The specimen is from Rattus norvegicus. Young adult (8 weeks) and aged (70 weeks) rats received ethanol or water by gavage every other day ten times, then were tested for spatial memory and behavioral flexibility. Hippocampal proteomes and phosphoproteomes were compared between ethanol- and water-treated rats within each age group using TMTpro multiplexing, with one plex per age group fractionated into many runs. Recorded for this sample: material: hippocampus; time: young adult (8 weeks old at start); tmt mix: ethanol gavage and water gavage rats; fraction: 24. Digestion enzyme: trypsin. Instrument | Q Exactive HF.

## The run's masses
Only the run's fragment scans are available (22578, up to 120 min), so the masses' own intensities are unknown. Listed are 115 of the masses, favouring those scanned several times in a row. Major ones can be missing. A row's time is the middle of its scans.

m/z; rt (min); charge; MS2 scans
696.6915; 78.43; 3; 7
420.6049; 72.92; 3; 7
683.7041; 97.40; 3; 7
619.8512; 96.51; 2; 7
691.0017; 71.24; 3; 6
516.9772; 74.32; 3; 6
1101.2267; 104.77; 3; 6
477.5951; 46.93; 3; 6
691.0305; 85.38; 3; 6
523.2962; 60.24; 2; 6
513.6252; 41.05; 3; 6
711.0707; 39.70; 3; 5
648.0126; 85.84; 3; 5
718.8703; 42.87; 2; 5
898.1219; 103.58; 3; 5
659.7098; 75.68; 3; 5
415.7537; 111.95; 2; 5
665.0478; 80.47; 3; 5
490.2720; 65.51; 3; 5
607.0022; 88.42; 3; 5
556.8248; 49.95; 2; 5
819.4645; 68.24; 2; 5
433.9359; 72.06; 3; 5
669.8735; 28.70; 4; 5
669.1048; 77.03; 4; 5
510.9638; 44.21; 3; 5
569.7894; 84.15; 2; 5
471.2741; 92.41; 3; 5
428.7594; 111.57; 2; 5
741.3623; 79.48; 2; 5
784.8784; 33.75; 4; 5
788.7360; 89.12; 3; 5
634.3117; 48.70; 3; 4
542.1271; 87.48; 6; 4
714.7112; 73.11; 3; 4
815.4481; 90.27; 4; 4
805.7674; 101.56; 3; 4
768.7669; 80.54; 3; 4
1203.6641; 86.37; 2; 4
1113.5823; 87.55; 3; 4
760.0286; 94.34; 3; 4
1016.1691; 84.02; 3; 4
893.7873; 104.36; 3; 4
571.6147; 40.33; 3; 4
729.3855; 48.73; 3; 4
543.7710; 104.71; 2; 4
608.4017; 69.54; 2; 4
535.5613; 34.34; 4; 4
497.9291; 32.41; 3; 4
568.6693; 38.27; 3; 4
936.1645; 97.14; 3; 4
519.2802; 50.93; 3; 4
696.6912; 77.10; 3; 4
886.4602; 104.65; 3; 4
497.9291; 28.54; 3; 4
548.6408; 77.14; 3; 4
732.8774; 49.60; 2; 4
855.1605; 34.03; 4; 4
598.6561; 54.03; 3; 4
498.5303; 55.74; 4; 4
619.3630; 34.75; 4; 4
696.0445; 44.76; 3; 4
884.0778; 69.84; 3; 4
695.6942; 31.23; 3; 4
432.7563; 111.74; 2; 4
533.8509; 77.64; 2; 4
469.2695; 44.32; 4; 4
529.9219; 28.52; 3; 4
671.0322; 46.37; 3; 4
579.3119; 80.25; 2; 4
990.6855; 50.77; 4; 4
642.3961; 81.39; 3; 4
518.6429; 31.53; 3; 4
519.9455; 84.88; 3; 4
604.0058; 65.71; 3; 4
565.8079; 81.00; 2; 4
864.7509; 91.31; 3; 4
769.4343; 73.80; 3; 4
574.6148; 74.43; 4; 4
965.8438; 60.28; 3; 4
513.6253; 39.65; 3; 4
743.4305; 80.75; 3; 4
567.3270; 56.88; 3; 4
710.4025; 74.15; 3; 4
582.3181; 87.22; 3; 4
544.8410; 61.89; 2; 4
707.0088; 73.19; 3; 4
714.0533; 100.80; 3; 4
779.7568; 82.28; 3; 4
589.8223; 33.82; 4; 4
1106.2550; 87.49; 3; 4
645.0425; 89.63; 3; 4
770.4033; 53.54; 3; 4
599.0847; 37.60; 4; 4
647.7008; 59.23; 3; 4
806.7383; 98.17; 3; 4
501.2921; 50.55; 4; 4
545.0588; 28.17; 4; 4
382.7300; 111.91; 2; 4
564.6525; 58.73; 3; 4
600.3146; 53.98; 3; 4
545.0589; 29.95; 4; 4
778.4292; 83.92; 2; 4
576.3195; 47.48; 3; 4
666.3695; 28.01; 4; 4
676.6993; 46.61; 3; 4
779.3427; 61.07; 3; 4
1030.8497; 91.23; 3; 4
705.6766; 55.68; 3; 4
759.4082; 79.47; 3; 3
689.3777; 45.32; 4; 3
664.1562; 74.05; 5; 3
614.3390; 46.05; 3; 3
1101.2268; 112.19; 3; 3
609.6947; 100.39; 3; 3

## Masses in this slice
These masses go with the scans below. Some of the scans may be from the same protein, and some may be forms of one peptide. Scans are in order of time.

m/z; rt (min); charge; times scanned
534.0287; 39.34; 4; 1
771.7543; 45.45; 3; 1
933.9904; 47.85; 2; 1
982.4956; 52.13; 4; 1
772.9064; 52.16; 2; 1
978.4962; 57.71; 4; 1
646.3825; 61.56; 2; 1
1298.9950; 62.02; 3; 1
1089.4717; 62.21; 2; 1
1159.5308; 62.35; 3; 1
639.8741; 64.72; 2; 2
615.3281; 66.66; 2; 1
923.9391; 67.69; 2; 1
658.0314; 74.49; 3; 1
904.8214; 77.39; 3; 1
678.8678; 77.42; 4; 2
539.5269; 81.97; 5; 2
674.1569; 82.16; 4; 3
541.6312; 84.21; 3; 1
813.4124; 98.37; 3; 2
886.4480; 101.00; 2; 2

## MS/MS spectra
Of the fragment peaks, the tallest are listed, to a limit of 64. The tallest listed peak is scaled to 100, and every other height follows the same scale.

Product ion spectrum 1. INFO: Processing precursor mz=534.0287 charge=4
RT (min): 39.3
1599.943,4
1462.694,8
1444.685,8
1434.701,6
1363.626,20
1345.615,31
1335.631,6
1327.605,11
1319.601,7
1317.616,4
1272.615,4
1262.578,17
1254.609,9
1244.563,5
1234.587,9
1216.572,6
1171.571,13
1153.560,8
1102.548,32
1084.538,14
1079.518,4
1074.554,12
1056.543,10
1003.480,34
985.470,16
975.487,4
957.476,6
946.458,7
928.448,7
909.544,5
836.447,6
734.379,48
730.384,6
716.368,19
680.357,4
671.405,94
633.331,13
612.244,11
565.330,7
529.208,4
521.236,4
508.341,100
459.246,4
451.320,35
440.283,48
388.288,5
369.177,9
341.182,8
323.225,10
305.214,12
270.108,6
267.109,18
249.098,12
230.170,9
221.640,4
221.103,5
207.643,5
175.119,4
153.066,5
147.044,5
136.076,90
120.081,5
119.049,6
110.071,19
Labelled peaks:
451.320 → y1 +K[+304.2071]
508.341 → y2 +G
671.405 → y3 +Y
734.379 → b3 +[+304.2071]-EHY
946.458 → b5 +PN[+0.9840]
1003.480 → b6 +G
1102.548 → b7 +V
1262.578 → b8 +C[+57.0215]
1363.626 → b9 +T
1462.694 → b10 +V
716.368 → b3-H2O
928.448 → b5-H2O
985.470 → b6-H2O
1084.538 → b7-H2O
1244.563 → b8-H2O
1345.615 → b9-H2O
1444.685 → b10-H2O
975.487 → a6
1074.554 → a7
1234.587 → a8
1335.631 → a9
1434.701 → a10
270.108 → PN[+0.9840]G internal
369.177 → PN[+0.9840]GV internal
529.208 → PN[+0.9840]GVC[+57.0215] internal
110.071 → immonium H
136.076 → immonium Y
305.214 → cleaved tag
Peptide: [+304.2071]-EHYPN[+0.9840]GVC[+57.0215]TVYGK[+304.2071], probable, 95%
From: F-actin-capping protein subunit alpha-2 (Capza2, Q3T1K5)

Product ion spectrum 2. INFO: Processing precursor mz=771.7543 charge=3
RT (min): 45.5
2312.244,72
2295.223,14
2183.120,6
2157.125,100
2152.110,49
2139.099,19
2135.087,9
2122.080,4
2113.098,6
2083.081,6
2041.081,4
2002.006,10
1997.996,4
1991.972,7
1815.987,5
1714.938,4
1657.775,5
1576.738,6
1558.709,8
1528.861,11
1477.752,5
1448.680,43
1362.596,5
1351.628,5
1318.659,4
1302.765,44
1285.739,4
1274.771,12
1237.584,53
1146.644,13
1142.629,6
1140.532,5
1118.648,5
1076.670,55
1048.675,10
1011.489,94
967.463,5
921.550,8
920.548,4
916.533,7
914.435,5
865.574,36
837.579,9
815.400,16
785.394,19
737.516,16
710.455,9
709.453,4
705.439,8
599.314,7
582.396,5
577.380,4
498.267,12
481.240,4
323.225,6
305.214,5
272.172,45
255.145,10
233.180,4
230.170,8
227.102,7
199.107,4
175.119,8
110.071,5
Labelled peaks:
175.119 → y1 +R
272.172 → y2 +P
498.267 → y4 +PE
599.314 → y5 +T
785.394 → y6 +W
914.435 → y7 +E
1011.489 → y8 +P
1140.532 → y9 +E
1237.584 → y10 +P
1351.628 → y11 +N
1448.680 → y12 +P
1576.738 → y13 +Q
737.516 → b1 +[+304.2071]-K[+304.2071]
865.574 → b2 +Q
1076.670 → b4 +PN
1302.765 → b6 +PE
1528.861 → b8 +PE
1714.938 → b9 +W
1815.987 → b10 +T
255.145 → y2-NH3
481.240 → y4-NH3
1285.739 → b6-NH3
837.579 → a2
1048.675 → a4
1274.771 → a6
199.107 → TP internal
227.102 → PE internal
305.214 → cleaved tag
Peptide: [+304.2071]-K[+304.2071]QPNPEPEWTPEPR, confident, 99%
From: Proline-rich coiled-coil 2B (Prrc2b, D3ZZ51)

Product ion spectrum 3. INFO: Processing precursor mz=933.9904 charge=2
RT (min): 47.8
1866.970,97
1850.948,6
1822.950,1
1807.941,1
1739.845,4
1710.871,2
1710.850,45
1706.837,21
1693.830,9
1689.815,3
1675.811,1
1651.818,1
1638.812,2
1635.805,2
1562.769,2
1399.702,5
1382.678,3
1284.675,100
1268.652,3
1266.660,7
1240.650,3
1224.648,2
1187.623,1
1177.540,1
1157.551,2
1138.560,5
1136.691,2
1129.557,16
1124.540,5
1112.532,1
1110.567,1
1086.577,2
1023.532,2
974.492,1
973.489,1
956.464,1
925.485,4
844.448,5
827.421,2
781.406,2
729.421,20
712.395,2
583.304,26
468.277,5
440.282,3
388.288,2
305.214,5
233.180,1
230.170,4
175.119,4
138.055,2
Labelled peaks: none
Peptide: unknown

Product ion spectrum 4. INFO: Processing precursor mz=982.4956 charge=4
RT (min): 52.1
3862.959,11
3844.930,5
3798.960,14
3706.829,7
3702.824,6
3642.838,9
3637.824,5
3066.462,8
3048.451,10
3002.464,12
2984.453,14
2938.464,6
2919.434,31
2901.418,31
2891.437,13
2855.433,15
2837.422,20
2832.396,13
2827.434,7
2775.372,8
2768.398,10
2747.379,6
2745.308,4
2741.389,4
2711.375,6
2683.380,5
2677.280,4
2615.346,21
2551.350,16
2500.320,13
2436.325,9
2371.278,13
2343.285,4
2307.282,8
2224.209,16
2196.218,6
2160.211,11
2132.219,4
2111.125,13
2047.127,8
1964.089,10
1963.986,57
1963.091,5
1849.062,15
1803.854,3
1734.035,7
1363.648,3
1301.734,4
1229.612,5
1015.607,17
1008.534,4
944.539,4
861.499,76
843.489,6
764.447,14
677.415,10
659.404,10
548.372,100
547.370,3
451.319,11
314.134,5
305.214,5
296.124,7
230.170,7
Labelled peaks:
451.319 → y1 +K[+304.2071]
548.372 → y2 +P
677.415 → y3 +E
764.447 → y4 +S
861.499 → y5 +P
1008.534 → y6 +M[+15.9949]
1015.607 → b3 +[+304.2071]-YK[+304.2071]D
1301.734 → b6 +SAQ
1734.035 → b7 +K[+304.2071]
1849.062 → b8 +D
1964.089 → b9 +D
2111.125 → b10 +M[+15.9949]
2224.209 → b11 +I
2371.278 → b12 +F
2500.320 → b13 +E
2615.346 → b14 +D
2775.372 → b15 +C[+57.0215]
2832.396 → b16 +G
2919.434 → b17 +S
3066.462 → b18 +M[+15.9949]
659.404 → y3-H2O
843.489 → y5-H2O
944.539 → y6-CH4SO
1363.648 → y10-CH4SO
2047.127 → b10-CH4SO
2160.211 → b11-CH4SO
2307.282 → b12-CH4SO
2436.325 → b13-CH4SO
2551.350 → b14-CH4SO
2711.375 → b15-CH4SO
2768.398 → b16-CH4SO
2855.433 → b17-CH4SO
2901.418 → b17-H2O
3002.464 → b18-CH4SO
3048.451 → b18-H2O
2196.218 → a11
2343.285 → a12
2747.379 → a15
2891.437 → a17
1963.986 → precursor 2+
296.124 → PSE-H2O internal
314.134 → PSE internal
305.214 → cleaved tag
Peptide: [+304.2071]-YK[+304.2071]DSAQK[+304.2071]DDM[+15.9949]IFEDC[+57.0215]GSM[+15.9949]PSEPK[+304.2071], confident, 99%
From: Sodium/potassium-transporting ATPase subunit beta-1 (Atp1b1, P07340)

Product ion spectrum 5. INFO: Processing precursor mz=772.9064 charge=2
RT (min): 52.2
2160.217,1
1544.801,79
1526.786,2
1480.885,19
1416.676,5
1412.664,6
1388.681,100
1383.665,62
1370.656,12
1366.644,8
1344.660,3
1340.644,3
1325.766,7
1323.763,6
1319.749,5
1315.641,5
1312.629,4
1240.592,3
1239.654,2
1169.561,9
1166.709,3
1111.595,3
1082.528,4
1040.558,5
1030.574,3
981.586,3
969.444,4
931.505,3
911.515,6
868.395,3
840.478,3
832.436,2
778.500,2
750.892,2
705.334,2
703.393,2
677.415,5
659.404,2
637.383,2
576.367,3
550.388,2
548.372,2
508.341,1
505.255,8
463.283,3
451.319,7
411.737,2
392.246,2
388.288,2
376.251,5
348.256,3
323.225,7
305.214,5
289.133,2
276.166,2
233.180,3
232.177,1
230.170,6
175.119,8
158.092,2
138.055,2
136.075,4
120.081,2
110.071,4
Labelled peaks:
175.119 → y1 +R
505.255 → y4 +AQM
705.334 → y6 +AE
868.395 → y7 +Y
969.444 → y8 +T
1082.528 → y9 +L
1169.561 → y10 +S
376.251 → b1 +[+304.2071]-A
463.283 → b2 +S
576.367 → b3 +L
677.415 → b4 +T
840.478 → b5 +Y
911.515 → b6 +A
1040.558 → b7 +E
1111.595 → b8 +A
1239.654 → b9 +Q
158.092 → y1-NH3
289.133 → y2-NH3
659.404 → b4-H2O
348.256 → a1
548.372 → a3
1544.801 → precursor
136.075 → immonium Y
305.214 → cleaved tag
Peptide: [+304.2071]-ASLTYAEAQMR, confident, 99%
From: DIS3 homolog, exosome endoribonuclease and 3'-5' exoribonuclease (Dis3, F7EPZ4)

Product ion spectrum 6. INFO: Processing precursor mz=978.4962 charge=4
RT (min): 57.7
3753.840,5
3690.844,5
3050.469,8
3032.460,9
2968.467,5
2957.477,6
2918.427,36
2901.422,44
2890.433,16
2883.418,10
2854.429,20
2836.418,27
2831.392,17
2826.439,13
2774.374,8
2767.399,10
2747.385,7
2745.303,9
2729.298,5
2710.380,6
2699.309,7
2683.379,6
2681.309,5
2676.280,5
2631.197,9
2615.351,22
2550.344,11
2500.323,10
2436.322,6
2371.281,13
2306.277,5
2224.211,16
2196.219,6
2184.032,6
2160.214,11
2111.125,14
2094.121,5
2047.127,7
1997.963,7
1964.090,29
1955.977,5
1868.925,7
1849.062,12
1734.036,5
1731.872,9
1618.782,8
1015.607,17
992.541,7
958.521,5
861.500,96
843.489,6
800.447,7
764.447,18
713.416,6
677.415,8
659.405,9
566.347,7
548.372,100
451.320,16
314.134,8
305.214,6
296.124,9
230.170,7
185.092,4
Relative to scan 4, this peptide measures about 16.00 Da lighter. The peaks in common include scan 4's b12, b13, b14, y1, y2, y3, y4 and y5. Shifted by that mass: that scan's b18 to 3050.469, y6 to 992.541.
Labelled peaks:
451.320 → y1 +K[+304.2071]
548.372 → y2 +P
677.415 → y3 +E
764.447 → y4 +S
861.500 → y5 +P
992.541 → y6 +M
1015.607 → b3 +[+304.2071]-YK[+304.2071]D
1734.036 → b7
1849.062 → b8 +D
1964.090 → b9 +D
2111.125 → b10 +M[+15.9949]
2224.211 → b11 +I
2371.281 → b12 +F
2500.323 → b13 +E
2615.351 → b14 +D
3050.469 → b18
659.405 → y3-H2O
843.489 → y5-H2O
2047.127 → b10-CH4SO
2160.214 → b11-CH4SO
2436.322 → b13-CH4SO
2901.422 → b17-H2O
3032.460 → b18-H2O
2196.219 → a11
1955.977 → precursor 2+
185.092 → PS internal
296.124 → PSE-H2O internal
314.134 → PSE internal
305.214 → cleaved tag
Peptide: [+304.2071]-YK[+304.2071]DSAQK[+304.2071]DDM[+15.9949]IFEDC[+57.0215]GSMPSEPK[+304.2071], confident, 99%
From: Sodium/potassium-transporting ATPase subunit beta-1 (Atp1b1, P07340)

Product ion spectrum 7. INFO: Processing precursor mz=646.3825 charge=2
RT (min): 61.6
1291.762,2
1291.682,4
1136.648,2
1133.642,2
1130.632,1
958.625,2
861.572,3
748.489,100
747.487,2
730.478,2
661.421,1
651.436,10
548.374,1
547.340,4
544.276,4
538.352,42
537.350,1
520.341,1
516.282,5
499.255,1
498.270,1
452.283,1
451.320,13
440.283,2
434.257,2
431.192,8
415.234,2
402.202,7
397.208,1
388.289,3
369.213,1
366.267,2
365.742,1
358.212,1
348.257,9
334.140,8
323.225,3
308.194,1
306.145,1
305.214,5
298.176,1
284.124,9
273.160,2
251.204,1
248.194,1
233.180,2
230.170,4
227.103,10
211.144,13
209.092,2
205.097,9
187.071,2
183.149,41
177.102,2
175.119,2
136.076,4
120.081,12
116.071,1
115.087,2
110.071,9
Labelled peaks:
451.320 → y1 +K[+304.2071]
538.352 → y2 +S
651.436 → y3 +I
748.489 → y4 +P
861.572 → y5 +I
958.625 → y6 +P
205.097 → b2 +FG
334.140 → b3 +E
431.192 → b4 +P
544.276 → b5 +I
520.341 → y2-H2O
730.478 → y4-H2O
365.742 → y4-H2O 2+
177.102 → a2
306.145 → a3
516.282 → a5
1291.762 → precursor
183.149 → PI-CO internal
187.071 → GE internal
209.092 → EP-H2O internal
211.144 → PI internal
227.103 → EP internal
284.124 → GEP internal
298.176 → PIS internal
308.194 → PIP internal
397.208 → GEPI internal
120.081 → immonium F
305.214 → cleaved tag
Peptide: FGEPIPISK[+304.2071], confident, 99%
From: Fumarylacetoacetase (Fah, P25093)

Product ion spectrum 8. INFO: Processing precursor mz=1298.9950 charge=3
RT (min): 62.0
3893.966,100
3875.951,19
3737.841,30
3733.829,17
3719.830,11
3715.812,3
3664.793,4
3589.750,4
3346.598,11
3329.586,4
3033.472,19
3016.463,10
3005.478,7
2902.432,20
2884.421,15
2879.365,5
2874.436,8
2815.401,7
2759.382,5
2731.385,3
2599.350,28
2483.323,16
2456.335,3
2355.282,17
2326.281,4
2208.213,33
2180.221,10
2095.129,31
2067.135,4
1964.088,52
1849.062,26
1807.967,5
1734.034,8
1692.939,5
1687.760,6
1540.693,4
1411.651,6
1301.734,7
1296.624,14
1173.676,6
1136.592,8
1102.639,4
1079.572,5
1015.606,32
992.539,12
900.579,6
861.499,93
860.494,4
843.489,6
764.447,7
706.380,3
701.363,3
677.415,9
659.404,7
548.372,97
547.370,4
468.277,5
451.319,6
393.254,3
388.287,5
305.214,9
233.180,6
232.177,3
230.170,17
Compared with scan 6, the neutral mass is about 15.99 Da lighter. Shared peaks include scan 6's b8, b9, y1, y2, y3, y4, y5 and y6. Shifted by that mass: scan 6's b10 to 2095.129, b11 to 2208.213, b12 to 2355.282, b14 to 2599.350.
Labelled peaks:
451.319 → y1 +K[+304.2071]
548.372 → y2 +P
677.415 → y3 +E
764.447 → y4 +S
861.499 → y5 +P
992.539 → y6 +M
1079.572 → y7 +S
1136.592 → y8 +G
1296.624 → y9 +C[+57.0215]
1411.651 → y10 +D
1540.693 → y11 +E
1687.760 → y12 +F
468.277 → b1 +[+304.2071]-Y
900.579 → b2 +K[+304.2071]
1015.606 → b3 +D
1102.639 → b4 +S
1173.676 → b5 +A
1301.734 → b6 +Q
1734.034 → b7 +K[+304.2071]
1849.062 → b8 +D
1964.088 → b9 +D
2095.129 → b10 +M
2208.213 → b11 +I
2355.282 → b12 +F
2599.350 → b14 +ED
2759.382 → b15 +C[+57.0215]
659.404 → y3-H2O
843.489 → y5-H2O
3016.463 → b18-H2O
3329.586 → b21-H2O
2067.135 → a10
2180.221 → a11
2731.385 → a15
305.214 → cleaved tag
Peptide: [+304.2071]-YK[+304.2071]DSAQK[+304.2071]DDMIFEDC[+57.0215]GSMPSEPK[+304.2071], confident, 99%
From: Sodium/potassium-transporting ATPase subunit beta-1 (Atp1b1, P07340)

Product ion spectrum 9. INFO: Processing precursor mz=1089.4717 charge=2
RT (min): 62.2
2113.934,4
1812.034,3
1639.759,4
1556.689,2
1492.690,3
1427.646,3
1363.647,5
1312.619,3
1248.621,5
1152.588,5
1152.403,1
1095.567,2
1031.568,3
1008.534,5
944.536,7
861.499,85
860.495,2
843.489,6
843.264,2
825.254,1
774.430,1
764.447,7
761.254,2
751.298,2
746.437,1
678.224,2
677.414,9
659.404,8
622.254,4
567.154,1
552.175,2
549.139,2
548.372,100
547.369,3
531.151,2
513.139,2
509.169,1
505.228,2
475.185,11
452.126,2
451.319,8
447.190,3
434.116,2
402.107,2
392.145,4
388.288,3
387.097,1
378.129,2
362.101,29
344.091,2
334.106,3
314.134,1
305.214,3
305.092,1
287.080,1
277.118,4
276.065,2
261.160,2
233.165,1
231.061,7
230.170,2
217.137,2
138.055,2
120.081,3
Against scan 6, the neutral mass is about 1733.03 Da lighter. The peaks in common include that scan's y1, y2, y3, y4 and y5. Shifted by that mass: scan 6's b9 to 231.061 (b2 here).
Labelled peaks:
451.319 → y1 +K[+304.2071]
548.372 → y2 +P
677.414 → y3 +E
764.447 → y4 +S
861.499 → y5 +P
1008.534 → y6 +M[+15.9949]
1095.567 → y7 +S
1152.588 → y8 +G
1312.619 → y9 +C[+57.0215]
1427.646 → y10 +D
1556.689 → y11 +E
231.061 → b2 +DD
362.101 → b3 +M
475.185 → b4 +I
622.254 → b5 +F
751.298 → b6 +E
659.404 → y3-H2O
746.437 → y4-H2O
843.489 → y5-H2O
944.536 → y6-CH4SO
1031.568 → y7-CH4SO
1248.621 → y9-CH4SO
1363.647 → y10-CH4SO
1492.690 → y11-CH4SO
1639.759 → y12-CH4SO
344.091 → b3-H2O
1152.403 → b10-H2O
334.106 → a3
447.190 → a4
233.165 → IF-CO internal
261.160 → IF internal
276.065 → DC[+57.0215] internal
277.118 → FE internal
287.080 → C[+57.0215]GS-H2O internal
305.092 → C[+57.0215]GS internal
314.134 → PSE internal
392.145 → FED internal
452.126 → C[+57.0215]GSM[+15.9949] internal
505.228 → IFED internal
552.175 → FEDC[+57.0215] internal
120.081 → immonium F
305.214 → cleaved tag
Peptide: DDMIFEDC[+57.0215]GSM[+15.9949]PSEPK[+304.2071], confident, 99%
From: Sodium/potassium-transporting ATPase subunit beta-1 (Atp1b1, P07340)

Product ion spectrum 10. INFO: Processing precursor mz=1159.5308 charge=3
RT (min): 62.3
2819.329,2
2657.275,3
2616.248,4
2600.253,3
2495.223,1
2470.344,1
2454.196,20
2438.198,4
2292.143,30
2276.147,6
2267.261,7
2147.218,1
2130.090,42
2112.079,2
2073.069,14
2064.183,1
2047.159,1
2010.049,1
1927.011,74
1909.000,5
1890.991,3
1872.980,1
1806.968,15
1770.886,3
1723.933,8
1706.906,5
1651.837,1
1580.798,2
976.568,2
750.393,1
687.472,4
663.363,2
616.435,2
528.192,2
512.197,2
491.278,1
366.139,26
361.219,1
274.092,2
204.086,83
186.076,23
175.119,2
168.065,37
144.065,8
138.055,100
Labelled peaks:
175.119 → y1 +R
361.219 → y3 +SV
491.278 → b2 +[+304.2071]-GE
663.363 → b4 +TA
750.393 → b5 +S
976.568 → b7 +LL
138.055 → ox HexNAc fragment
144.065 → ox HexNAc fragment
168.065 → ox HexNAc-2H2O
186.076 → ox HexNAc-H2O
204.086 → ox HexNAc
366.139 → ox HexHexNAc
512.197 → ox HexHexNAcFuc
528.192 → ox Hex2HexNAc
1723.933 → Y0
1927.011 → Y1
2073.069 → Y1+Fuc
2130.090 → Y2
2276.147 → Y2+Fuc
2292.143 → Y3
2454.196 → Y4
2616.248 → Y5
Peptide: [+304.2071]-GETASLLC[+57.0215]NISVR, glycosylated (about 1753 Da of glycan, composition uncertain), probable, 90%
From: Immunoglobulin superfamily member 8 (Igsf8, A0A8I6ANQ3)

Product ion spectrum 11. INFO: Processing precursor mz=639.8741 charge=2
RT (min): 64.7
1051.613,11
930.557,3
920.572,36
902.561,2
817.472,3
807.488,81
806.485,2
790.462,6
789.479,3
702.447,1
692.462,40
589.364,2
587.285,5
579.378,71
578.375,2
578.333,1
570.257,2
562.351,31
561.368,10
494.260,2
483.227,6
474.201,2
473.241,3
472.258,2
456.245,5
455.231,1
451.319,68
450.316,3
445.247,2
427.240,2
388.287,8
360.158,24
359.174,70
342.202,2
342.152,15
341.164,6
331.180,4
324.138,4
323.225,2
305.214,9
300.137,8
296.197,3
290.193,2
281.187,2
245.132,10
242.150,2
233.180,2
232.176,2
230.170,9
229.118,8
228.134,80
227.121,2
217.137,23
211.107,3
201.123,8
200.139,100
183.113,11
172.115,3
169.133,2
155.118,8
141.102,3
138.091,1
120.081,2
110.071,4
Labelled peaks:
451.319 → y1 +K[+304.2071]
579.378 → y2 +Q
692.462 → y3 +I
807.488 → y4 +D
920.572 → y5 +I
1051.613 → y6 +M
228.134 → b2 +NL
359.174 → b3 +M
472.258 → b4 +I
587.285 → b5 +D
561.368 → y2-H2O
562.351 → y2-NH3
789.479 → y4-H2O
790.462 → y4-NH3
902.561 → y5-H2O
211.107 → b2-NH3
341.164 → b3-H2O
342.152 → b3-NH3
455.231 → b4-NH3
570.257 → b5-NH3
200.139 → a2
331.180 → a3
201.123 → ID-CO internal
217.137 → LM-CO internal
229.118 → ID internal
242.150 → IQ internal
245.132 → LM internal
342.202 → IDI internal
360.158 → MID internal
473.241 → LMID internal
305.214 → cleaved tag
Peptide: NLMIDIQK[+304.2071], confident, 99%
From: Cell adhesion molecule 1 (Cadm1, Q6AYP5)

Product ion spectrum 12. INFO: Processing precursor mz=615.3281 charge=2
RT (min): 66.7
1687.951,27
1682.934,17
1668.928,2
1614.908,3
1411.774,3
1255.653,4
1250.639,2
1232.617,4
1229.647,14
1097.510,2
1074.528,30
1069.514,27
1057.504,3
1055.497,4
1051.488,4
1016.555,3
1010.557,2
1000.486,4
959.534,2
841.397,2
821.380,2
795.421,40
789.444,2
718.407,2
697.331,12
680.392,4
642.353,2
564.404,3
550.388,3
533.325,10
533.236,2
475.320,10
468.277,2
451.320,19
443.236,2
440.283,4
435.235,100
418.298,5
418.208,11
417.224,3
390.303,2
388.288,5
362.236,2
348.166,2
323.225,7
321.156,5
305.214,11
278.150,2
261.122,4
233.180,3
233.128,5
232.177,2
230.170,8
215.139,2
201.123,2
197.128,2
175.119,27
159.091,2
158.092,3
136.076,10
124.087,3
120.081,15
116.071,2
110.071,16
Labelled peaks:
175.119 → y1 +R
435.235 → y3 +PY
697.331 → y5 +FD
418.298 → b1 +[+304.2071]-L
533.325 → b2 +D
680.392 → b3 +F
795.421 → b4 +D
158.092 → y1-NH3
321.156 → y2-NH3
417.224 → y3-H2O
418.208 → y3-NH3
533.236 → y4-NH3
390.303 → a1
1229.647 → precursor
233.128 → PY-CO internal
261.122 → PY internal
120.081 → immonium F
136.076 → immonium Y
305.214 → cleaved tag
Peptide: [+304.2071]-LDFDPYR, probable, 95%
From: DnaJ homolog subfamily C member 16 (Dnajc16, Q5FVM7)

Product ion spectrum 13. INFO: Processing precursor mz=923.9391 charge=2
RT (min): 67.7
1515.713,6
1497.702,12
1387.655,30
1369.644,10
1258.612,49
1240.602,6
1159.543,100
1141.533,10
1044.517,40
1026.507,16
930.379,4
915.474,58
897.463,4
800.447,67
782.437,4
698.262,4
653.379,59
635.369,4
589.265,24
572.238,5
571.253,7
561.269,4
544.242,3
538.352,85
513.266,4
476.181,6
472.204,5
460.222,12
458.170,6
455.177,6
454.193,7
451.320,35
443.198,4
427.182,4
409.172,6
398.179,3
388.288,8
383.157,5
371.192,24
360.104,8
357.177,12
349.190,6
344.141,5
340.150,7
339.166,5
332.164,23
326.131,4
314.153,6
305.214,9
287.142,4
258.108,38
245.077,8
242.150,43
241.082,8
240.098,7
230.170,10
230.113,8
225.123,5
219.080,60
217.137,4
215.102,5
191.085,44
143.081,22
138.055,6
Labelled peaks:
451.320 → y1 +K[+304.2071]
538.352 → y2 +S
653.379 → y3 +D
800.447 → y4 +F
915.474 → y5 +D
1044.517 → y6 +E
1159.543 → y7 +D
1258.612 → y8 +V
1387.655 → y9 +E
1515.713 → y10 +Q
219.080 → b2 +SM
332.164 → b3 +I
460.222 → b4 +Q
589.265 → b5 +E
635.369 → y3-H2O
782.437 → y4-H2O
897.463 → y5-H2O
1026.507 → y6-H2O
1141.533 → y7-H2O
1240.602 → y8-H2O
1369.644 → y9-H2O
1497.702 → y10-H2O
314.153 → b3-H2O
443.198 → b4-NH3
571.253 → b5-H2O
572.238 → b5-NH3
191.085 → a2
561.269 → a5
215.102 → VD internal
230.113 → QE-CO internal
240.098 → QE-H2O internal
242.150 → IQ internal
245.077 → DE internal
258.108 → QE internal
339.166 → QEV-H2O internal
357.177 → QEV internal
360.104 → DED internal
371.192 → IQE internal
472.204 → QEVD internal
305.214 → cleaved tag
Peptide: SMIQEVDEDFDSK[+304.2071], confident, 99%
From: EF-hand domain-containing protein D2 (Efhd2, Q4FZY0)

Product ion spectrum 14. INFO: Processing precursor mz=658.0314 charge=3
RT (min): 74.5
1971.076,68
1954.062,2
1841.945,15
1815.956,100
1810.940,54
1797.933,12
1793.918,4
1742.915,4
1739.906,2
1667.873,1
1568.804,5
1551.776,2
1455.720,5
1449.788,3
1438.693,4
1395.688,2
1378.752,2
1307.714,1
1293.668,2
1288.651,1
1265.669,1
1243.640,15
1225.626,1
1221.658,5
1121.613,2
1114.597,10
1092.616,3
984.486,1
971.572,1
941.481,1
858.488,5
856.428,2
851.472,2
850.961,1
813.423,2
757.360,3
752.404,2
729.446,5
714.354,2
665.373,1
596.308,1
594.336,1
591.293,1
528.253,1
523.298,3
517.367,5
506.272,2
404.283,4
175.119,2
Labelled peaks: none
Peptide: unidentified

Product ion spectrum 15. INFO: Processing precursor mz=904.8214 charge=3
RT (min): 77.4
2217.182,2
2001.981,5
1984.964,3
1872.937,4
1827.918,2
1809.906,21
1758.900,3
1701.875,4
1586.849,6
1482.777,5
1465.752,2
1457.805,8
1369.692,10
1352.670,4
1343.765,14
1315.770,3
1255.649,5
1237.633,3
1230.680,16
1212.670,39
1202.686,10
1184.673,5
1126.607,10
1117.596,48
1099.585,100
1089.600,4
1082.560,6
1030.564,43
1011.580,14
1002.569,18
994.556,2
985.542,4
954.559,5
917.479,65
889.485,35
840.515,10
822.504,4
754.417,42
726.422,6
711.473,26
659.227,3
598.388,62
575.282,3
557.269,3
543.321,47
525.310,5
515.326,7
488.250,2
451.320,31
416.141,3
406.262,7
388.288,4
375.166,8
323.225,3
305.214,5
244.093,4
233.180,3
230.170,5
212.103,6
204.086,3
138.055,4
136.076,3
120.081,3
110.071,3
Labelled peaks:
451.320 → y1 +K[+304.2071]
598.388 → y2 +F
711.473 → y3 +I
840.515 → y4 +E
954.559 → y5 +N
1011.580 → y6 +G
1126.607 → y7 +D
1255.649 → y8 +E
1369.692 → y9 +N
1482.777 → y10 +I
406.262 → b1 +[+304.2071]-T
543.321 → b2 +H
754.417 → b4 +PN
917.479 → b5 +Y
1030.564 → b6 +I
1117.596 → b7 +S
1230.680 → b8 +I
1343.765 → b9 +I
1457.805 → b10 +N
1586.849 → b11 +E
1701.875 → b12 +D
1758.900 → b13 +G
1872.937 → b14 +N
2001.981 → b15 +E
822.504 → y4-H2O
994.556 → y6-NH3
1237.633 → y8-H2O
1352.670 → y9-NH3
1465.752 → y10-NH3
889.485 → y13-H2O 2+
525.310 → b2-H2O
1099.585 → b7-H2O
1212.670 → b8-H2O
1984.964 → b15-NH3
515.326 → a2
726.422 → a4
1002.569 → a6
1089.600 → a7
1202.686 → a8
1315.770 → a9
212.103 → PN internal
244.093 → NE internal
375.166 → PNY internal
416.141 → NEDG internal
488.250 → PNYI internal
575.282 → PNYIS internal
110.071 → immonium H
120.081 → immonium F
136.076 → immonium Y
305.214 → cleaved tag
Peptide: [+304.2071]-THPNYISIINEDGNEIFK[+304.2071], confident, 99%
From: Glutamate carboxypeptidase 2 (Folh1, P70627)

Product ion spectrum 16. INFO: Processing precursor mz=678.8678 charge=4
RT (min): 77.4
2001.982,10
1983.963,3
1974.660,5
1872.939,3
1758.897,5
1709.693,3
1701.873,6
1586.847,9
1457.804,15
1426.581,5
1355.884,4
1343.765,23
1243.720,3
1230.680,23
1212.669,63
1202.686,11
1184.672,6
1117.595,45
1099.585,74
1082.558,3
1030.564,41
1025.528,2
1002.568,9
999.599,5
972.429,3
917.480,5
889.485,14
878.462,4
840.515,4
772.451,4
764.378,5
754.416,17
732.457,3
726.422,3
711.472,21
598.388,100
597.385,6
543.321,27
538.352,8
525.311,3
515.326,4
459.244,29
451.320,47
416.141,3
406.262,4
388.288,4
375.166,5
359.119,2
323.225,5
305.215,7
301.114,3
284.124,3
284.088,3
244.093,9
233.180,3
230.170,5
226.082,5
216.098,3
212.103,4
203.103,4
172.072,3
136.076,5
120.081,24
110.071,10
The same neutral mass as scan 15, at another charge and at about the same time. Recurring here: that scan's b12, b13, b14, b15, y1, y2, y3 and y4.
Labelled peaks:
451.320 → y1 +K[+304.2071]
598.388 → y2 +F
711.472 → y3 +I
840.515 → y4 +E
406.262 → b1 +[+304.2071]-T
543.321 → b2 +H
754.416 → b4 +PN
917.480 → b5 +Y
459.244 → b5 2+
1030.564 → b6 +I
1117.595 → b7 +S
1230.680 → b8 +I
1343.765 → b9 +I
1457.804 → b10 +N
1586.847 → b11 +E
1701.873 → b12 +D
1758.897 → b13 +G
1872.939 → b14 +N
2001.982 → b15 +E
889.485 → y13-H2O 2+
525.311 → b2-H2O
1099.585 → b7-H2O
1212.669 → b8-H2O
1983.963 → b15-H2O
515.326 → a2
726.422 → a4
1002.568 → a6
1202.686 → a8
172.072 → GN internal
212.103 → PN internal
216.098 → NE-CO internal
226.082 → NE-H2O internal
244.093 → NE internal
301.114 → GNE internal
359.119 → NED internal
375.166 → PNY internal
416.141 → NEDG internal
110.071 → immonium H
120.081 → immonium F
136.076 → immonium Y
305.215 → cleaved tag
Peptide: [+304.2071]-THPNYISIINEDGNEIFK[+304.2071], confident, 99%
From: Glutamate carboxypeptidase 2 (Folh1, P70627)

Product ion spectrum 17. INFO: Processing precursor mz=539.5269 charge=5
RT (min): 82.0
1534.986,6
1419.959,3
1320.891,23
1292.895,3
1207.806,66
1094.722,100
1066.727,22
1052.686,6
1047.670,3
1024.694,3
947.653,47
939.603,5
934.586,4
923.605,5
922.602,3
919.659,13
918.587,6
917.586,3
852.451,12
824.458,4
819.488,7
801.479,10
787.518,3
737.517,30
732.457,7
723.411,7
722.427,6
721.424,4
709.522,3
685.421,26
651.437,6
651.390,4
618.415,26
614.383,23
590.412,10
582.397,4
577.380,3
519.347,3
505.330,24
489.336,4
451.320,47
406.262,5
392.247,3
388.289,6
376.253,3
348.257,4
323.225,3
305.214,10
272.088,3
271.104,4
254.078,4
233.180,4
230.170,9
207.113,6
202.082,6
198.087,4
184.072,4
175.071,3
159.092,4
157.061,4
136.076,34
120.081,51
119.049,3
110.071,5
Labelled peaks:
451.320 → y1 +K[+304.2071]
614.383 → y2 +Y
685.421 → y3 +A
737.517 → b1 +[+304.2071]-K[+304.2071]
947.653 → b3 +PL
1094.722 → b4 +F
1207.806 → b5 +I
1320.891 → b6 +I
1419.959 → b7 +V
1534.986 → b8 +D
709.522 → a1
919.659 → a3
1066.727 → a4
1292.895 → a6
157.061 → SS-H2O internal
175.071 → SS internal
184.072 → SN-H2O internal
202.082 → SN internal
120.081 → immonium F
136.076 → immonium Y
305.214 → cleaved tag
Peptide: [+304.2071]-K[+304.2071]PLFIIVDSSNSVAYK[+304.2071], confident, 99%
From: Protein SCAI (Scai, A0A8I6GB80)

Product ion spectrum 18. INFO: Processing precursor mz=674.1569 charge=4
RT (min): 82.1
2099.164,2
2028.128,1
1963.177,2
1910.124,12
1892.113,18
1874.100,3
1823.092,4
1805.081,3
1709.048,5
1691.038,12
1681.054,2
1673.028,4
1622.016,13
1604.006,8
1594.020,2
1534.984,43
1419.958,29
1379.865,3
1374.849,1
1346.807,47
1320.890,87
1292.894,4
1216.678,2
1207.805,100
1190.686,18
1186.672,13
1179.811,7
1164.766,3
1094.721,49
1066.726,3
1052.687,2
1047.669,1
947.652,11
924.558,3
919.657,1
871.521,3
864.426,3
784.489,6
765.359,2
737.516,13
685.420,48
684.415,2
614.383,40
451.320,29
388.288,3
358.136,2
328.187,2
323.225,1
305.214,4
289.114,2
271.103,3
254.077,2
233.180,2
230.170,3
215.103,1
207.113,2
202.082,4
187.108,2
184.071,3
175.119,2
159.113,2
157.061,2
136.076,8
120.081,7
The same neutral mass as scan 17, in a different charge state and at about the same time. Shared peaks include that scan's b4, b5, b6, b7, b8, y1, y2 and y3.
Labelled peaks:
451.320 → y1 +K[+304.2071]
614.383 → y2 +Y
685.420 → y3 +A
784.489 → y4 +V
871.521 → y5 +S
737.516 → b1 +[+304.2071]-K[+304.2071]
947.652 → b3 +PL
1094.721 → b4 +F
1207.805 → b5 +I
1320.890 → b6 +I
1419.958 → b7 +V
1534.984 → b8 +D
1622.016 → b9 +S
1709.048 → b10 +S
1823.092 → b11 +N
1910.124 → b12 +S
1604.006 → b9-H2O
1691.038 → b10-H2O
1805.081 → b11-H2O
1892.113 → b12-H2O
919.657 → a3
1066.726 → a4
1179.811 → a5
1292.894 → a6
1594.020 → a9
1681.054 → a10
159.113 → SV-CO internal
184.071 → SN-H2O internal
187.108 → SV internal
202.082 → SN internal
215.103 → VD internal
271.103 → SSN-H2O internal
289.114 → SSN internal
328.187 → IVD internal
120.081 → immonium F
136.076 → immonium Y
305.214 → cleaved tag
Peptide: [+304.2071]-K[+304.2071]PLFIIVDSSNSVAYK[+304.2071], confident, 99%
From: Protein SCAI (Scai, A0A8I6GB80)

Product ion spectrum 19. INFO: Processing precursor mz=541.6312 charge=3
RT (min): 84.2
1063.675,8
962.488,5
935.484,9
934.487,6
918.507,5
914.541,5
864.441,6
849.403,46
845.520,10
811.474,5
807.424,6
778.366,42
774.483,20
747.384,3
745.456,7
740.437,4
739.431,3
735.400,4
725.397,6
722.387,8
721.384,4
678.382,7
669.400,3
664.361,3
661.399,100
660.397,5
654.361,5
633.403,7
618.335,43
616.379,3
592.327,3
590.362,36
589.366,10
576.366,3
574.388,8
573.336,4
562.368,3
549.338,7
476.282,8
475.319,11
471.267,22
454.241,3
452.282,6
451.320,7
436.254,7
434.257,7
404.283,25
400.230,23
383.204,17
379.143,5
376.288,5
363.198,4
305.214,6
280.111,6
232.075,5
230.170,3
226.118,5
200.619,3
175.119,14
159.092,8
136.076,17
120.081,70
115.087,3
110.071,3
Labelled peaks:
175.119 → y1 +R
400.230 → y3 +PQ
200.619 → y3 2+
471.267 → y4 +A
618.335 → y5 +F
778.366 → y6 +C[+57.0215]
849.403 → y7 +A
962.488 → y8 +I
404.283 → b1 +[+304.2071]-V
590.362 → b2 +W
661.399 → b3 +A
774.483 → b4 +I
845.520 → b5 +A
383.204 → y3-NH3
454.241 → y4-NH3
376.288 → a1
562.368 → a2
633.403 → a3
226.118 → PQ internal
232.075 → AC[+57.0215] internal
379.143 → AC[+57.0215]F internal
120.081 → immonium F
159.092 → immonium W
305.214 → cleaved tag
Peptide: [+304.2071]-VWAIAC[+57.0215]FAPQR, confident, 99%
From: Protein argonaute-2 (Ago2, Q9QZ81)

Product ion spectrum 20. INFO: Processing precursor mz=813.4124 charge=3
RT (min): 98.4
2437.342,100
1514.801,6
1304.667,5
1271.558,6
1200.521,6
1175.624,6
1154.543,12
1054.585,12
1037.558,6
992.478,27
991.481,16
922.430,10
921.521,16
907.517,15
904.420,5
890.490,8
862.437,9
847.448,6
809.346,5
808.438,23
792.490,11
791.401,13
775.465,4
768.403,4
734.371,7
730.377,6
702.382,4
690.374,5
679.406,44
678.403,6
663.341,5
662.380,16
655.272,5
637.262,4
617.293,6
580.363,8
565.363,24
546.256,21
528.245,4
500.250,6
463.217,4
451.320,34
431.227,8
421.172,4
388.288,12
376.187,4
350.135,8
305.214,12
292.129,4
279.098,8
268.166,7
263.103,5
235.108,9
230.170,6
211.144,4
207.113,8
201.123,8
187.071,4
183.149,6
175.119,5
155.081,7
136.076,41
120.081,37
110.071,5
Labelled peaks:
451.320 → y1 +K[+304.2071]
565.363 → y2 +N
679.406 → y3 +N
792.490 → y4 +I
907.517 → y5 +D
1054.585 → y6 +F
235.108 → b2 +YA
292.129 → b3 +G
421.172 → b4 +E
655.272 → b6 +SF
809.346 → b8 +PG
922.430 → b9 +I
1200.521 → b11 +YD
1271.558 → b12 +A
662.380 → y3-NH3
775.465 → y4-NH3
890.490 → y5-NH3
1037.558 → y6-NH3
637.262 → b6-H2O
904.420 → b9-H2O
207.113 → a2
155.081 → PG internal
187.071 → GE internal
263.103 → FD internal
268.166 → PGI internal
279.098 → YD internal
350.135 → YDA internal
376.187 → LFD internal
431.227 → PGIY internal
463.217 → IYDA internal
546.256 → PGIYD internal
617.293 → PGIYDA internal
120.081 → immonium F
136.076 → immonium Y
305.214 → cleaved tag
Peptide: YAGESFPGIYDALFDINNK[+304.2071], confident, 99%
From: Glutamate carboxypeptidase 2 (Folh1, P70627)

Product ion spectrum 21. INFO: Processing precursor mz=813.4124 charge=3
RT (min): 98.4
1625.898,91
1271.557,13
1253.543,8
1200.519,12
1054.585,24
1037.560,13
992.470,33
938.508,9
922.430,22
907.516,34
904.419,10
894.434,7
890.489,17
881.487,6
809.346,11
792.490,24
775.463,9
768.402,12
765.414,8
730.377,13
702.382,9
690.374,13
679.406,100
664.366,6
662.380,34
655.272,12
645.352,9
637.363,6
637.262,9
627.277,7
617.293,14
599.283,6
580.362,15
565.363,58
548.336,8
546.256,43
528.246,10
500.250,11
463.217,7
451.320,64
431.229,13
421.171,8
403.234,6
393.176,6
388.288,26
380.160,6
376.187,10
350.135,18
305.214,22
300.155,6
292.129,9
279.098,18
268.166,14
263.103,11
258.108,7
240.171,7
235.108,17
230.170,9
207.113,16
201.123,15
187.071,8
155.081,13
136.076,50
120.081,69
Same precursor as scan 20 and at about the same time. Recurring here: scan 20's b11, b12, y1, y2, y3, y4, y5 and y6.
Labelled peaks:
451.320 → y1 +K[+304.2071]
565.363 → y2 +N
679.406 → y3 +N
792.490 → y4 +I
907.516 → y5 +D
1054.585 → y6 +F
235.108 → b2 +YA
292.129 → b3 +G
421.171 → b4 +E
655.272 → b6 +SF
809.346 → b8 +PG
922.430 → b9 +I
1200.519 → b11 +YD
1271.557 → b12 +A
548.336 → y2-NH3
662.380 → y3-NH3
775.463 → y4-NH3
890.489 → y5-NH3
1037.560 → y6-NH3
637.262 → b6-H2O
904.419 → b9-H2O
1253.543 → b12-H2O
207.113 → a2
393.176 → a4
627.277 → a6
894.434 → a9
155.081 → PG internal
187.071 → GE internal
258.108 → AGE internal
263.103 → FD internal
268.166 → PGI internal
279.098 → YD internal
300.155 → DAL internal
350.135 → YDA internal
376.187 → LFD internal
431.229 → PGIY internal
463.217 → IYDA internal
546.256 → PGIYD internal
617.293 → PGIYDA internal
120.081 → immonium F
136.076 → immonium Y
305.214 → cleaved tag
Peptide: YAGESFPGIYDALFDINNK[+304.2071], confident, 99%
From: Glutamate carboxypeptidase 2 (Folh1, P70627)

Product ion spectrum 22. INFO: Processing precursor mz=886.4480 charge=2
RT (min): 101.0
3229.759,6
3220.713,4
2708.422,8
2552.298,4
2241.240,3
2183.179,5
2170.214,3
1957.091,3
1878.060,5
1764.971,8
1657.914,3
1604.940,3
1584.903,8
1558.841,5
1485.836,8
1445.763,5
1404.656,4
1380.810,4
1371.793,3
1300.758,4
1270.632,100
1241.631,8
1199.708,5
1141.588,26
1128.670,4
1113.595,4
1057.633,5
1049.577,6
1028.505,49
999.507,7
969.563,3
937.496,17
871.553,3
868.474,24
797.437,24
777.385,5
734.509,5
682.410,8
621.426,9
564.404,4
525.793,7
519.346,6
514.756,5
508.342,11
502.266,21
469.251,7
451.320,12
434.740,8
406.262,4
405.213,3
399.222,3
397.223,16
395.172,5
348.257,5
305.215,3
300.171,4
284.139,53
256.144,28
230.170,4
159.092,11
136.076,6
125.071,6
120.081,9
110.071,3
Labelled peaks:
405.213 → y3 +WLS
502.266 → y4 +P
406.262 → b1 +[+304.2071]-T
519.346 → b2 +L
682.410 → b3 +Y
797.437 → b4 +D
868.474 → b5 +A
1028.505 → b6 +C[+57.0215]
1141.588 → b7 +I
1270.632 → b8 +E
1113.595 → a7
256.144 → PW-CO internal
284.139 → PW internal
300.171 → WL internal
397.223 → PWL internal
136.076 → immonium Y
159.092 → immonium W
305.215 → cleaved tag
Peptide: [+304.2071]-TLYDAC[+57.0215]IEPWLS, confident, 99%
From: Lysosomal thioesterase PPT2 (Ppt2, O70489)

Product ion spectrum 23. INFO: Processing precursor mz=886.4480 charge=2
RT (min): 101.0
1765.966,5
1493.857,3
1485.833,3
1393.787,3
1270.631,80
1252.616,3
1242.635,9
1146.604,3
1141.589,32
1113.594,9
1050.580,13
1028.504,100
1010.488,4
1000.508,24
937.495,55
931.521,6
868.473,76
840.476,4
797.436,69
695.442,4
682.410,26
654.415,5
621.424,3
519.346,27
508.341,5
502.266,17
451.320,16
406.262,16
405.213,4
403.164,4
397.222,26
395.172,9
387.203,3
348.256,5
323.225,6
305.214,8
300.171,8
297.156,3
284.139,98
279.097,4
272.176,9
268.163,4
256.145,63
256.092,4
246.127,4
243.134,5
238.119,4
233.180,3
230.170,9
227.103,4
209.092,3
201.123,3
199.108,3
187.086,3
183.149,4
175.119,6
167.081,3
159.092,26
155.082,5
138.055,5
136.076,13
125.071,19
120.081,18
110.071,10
Same precursor as scan 22 and at about the same time. The peaks in common include scan 22's b3, b4, b5, b6, b7, b8, y3 and y4.
Labelled peaks:
405.213 → y3 +WLS
502.266 → y4 +P
406.262 → b1 +[+304.2071]-T
519.346 → b2 +L
682.410 → b3 +Y
797.436 → b4 +D
868.473 → b5 +A
1028.504 → b6 +C[+57.0215]
1141.589 → b7 +I
1270.631 → b8 +E
201.123 → y2-H2O
387.203 → y3-H2O
1010.488 → b6-H2O
1252.616 → b8-H2O
654.415 → a3
840.476 → a5
1000.508 → a6
1113.594 → a7
1242.635 → a8
199.108 → EP-CO internal
209.092 → EP-H2O internal
227.103 → EP internal
243.134 → IE internal
256.145 → PW-CO internal
272.176 → WL-CO internal
279.097 → YD internal
284.139 → PW internal
300.171 → WL internal
397.222 → PWL internal
403.164 → C[+57.0215]IE internal
136.076 → immonium Y
159.092 → immonium W
305.214 → cleaved tag
Peptide: [+304.2071]-TLYDAC[+57.0215]IEPWLS, confident, 99%
From: Lysosomal thioesterase PPT2 (Ppt2, O70489)

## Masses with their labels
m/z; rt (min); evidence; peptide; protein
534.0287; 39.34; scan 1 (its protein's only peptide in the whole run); [+304.2071]-EHYPN[+0.9840]GVC[+57.0215]TVYGK[+304.2071]; Capza2 (rests on one peptide)
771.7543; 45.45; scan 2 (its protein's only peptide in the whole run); [+304.2071]-K[+304.2071]QPNPEPEWTPEPR; Prrc2b (rests on one peptide)
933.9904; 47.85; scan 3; unknown; -
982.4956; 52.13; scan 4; [+304.2071]-YK[+304.2071]DSAQK[+304.2071]DDM[+15.9949]IFEDC[+57.0215]GSM[+15.9949]PSEPK[+304.2071]; Atp1b1
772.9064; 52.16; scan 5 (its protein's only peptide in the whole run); [+304.2071]-ASLTYAEAQMR; Dis3 (rests on one peptide)
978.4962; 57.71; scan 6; [+304.2071]-YK[+304.2071]DSAQK[+304.2071]DDM[+15.9949]IFEDC[+57.0215]GSMPSEPK[+304.2071]; Atp1b1
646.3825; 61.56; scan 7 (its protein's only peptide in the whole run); FGEPIPISK[+304.2071]; Fah (rests on one peptide)
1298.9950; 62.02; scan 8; [+304.2071]-YK[+304.2071]DSAQK[+304.2071]DDMIFEDC[+57.0215]GSMPSEPK[+304.2071]; Atp1b1
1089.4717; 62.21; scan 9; DDMIFEDC[+57.0215]GSM[+15.9949]PSEPK[+304.2071]; Atp1b1
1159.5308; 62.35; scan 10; [+304.2071]-GETASLLC[+57.0215]NISVR carrying about 1753 Da of N-glycan of unsettled composition; Igsf8
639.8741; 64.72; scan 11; NLMIDIQK[+304.2071]; Cadm1
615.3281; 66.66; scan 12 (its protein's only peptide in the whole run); [+304.2071]-LDFDPYR; Dnajc16 (rests on one peptide)
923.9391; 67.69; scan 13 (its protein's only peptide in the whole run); SMIQEVDEDFDSK[+304.2071]; Efhd2 (rests on one peptide)
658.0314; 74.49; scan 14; unknown; -
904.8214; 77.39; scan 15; [+304.2071]-THPNYISIINEDGNEIFK[+304.2071]; Folh1
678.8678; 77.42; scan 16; [+304.2071]-THPNYISIINEDGNEIFK[+304.2071]; Folh1
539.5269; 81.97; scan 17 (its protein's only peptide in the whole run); [+304.2071]-K[+304.2071]PLFIIVDSSNSVAYK[+304.2071]; Scai (rests on one peptide)
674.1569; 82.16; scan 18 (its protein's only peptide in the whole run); [+304.2071]-K[+304.2071]PLFIIVDSSNSVAYK[+304.2071]; Scai (rests on one peptide)
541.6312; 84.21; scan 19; [+304.2071]-VWAIAC[+57.0215]FAPQR; Ago2
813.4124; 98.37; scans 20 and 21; YAGESFPGIYDALFDINNK[+304.2071]; Folh1
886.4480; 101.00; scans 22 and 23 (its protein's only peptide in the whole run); [+304.2071]-TLYDAC[+57.0215]IEPWLS; Ppt2 (rests on one peptide)

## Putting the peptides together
- Scans 4, 6, 8 and 9: 2 peptides of Sodium/potassium-transporting ATPase subunit beta-1 (Atp1b1, P07340). These scans cover residues 112-134 of its 304 residues.
- Scans 15, 16, 20 and 21: 2 peptides of Glutamate carboxypeptidase 2 (Folh1, P70627). These scans cover residues 125-142 and 702-720 of its 752 residues.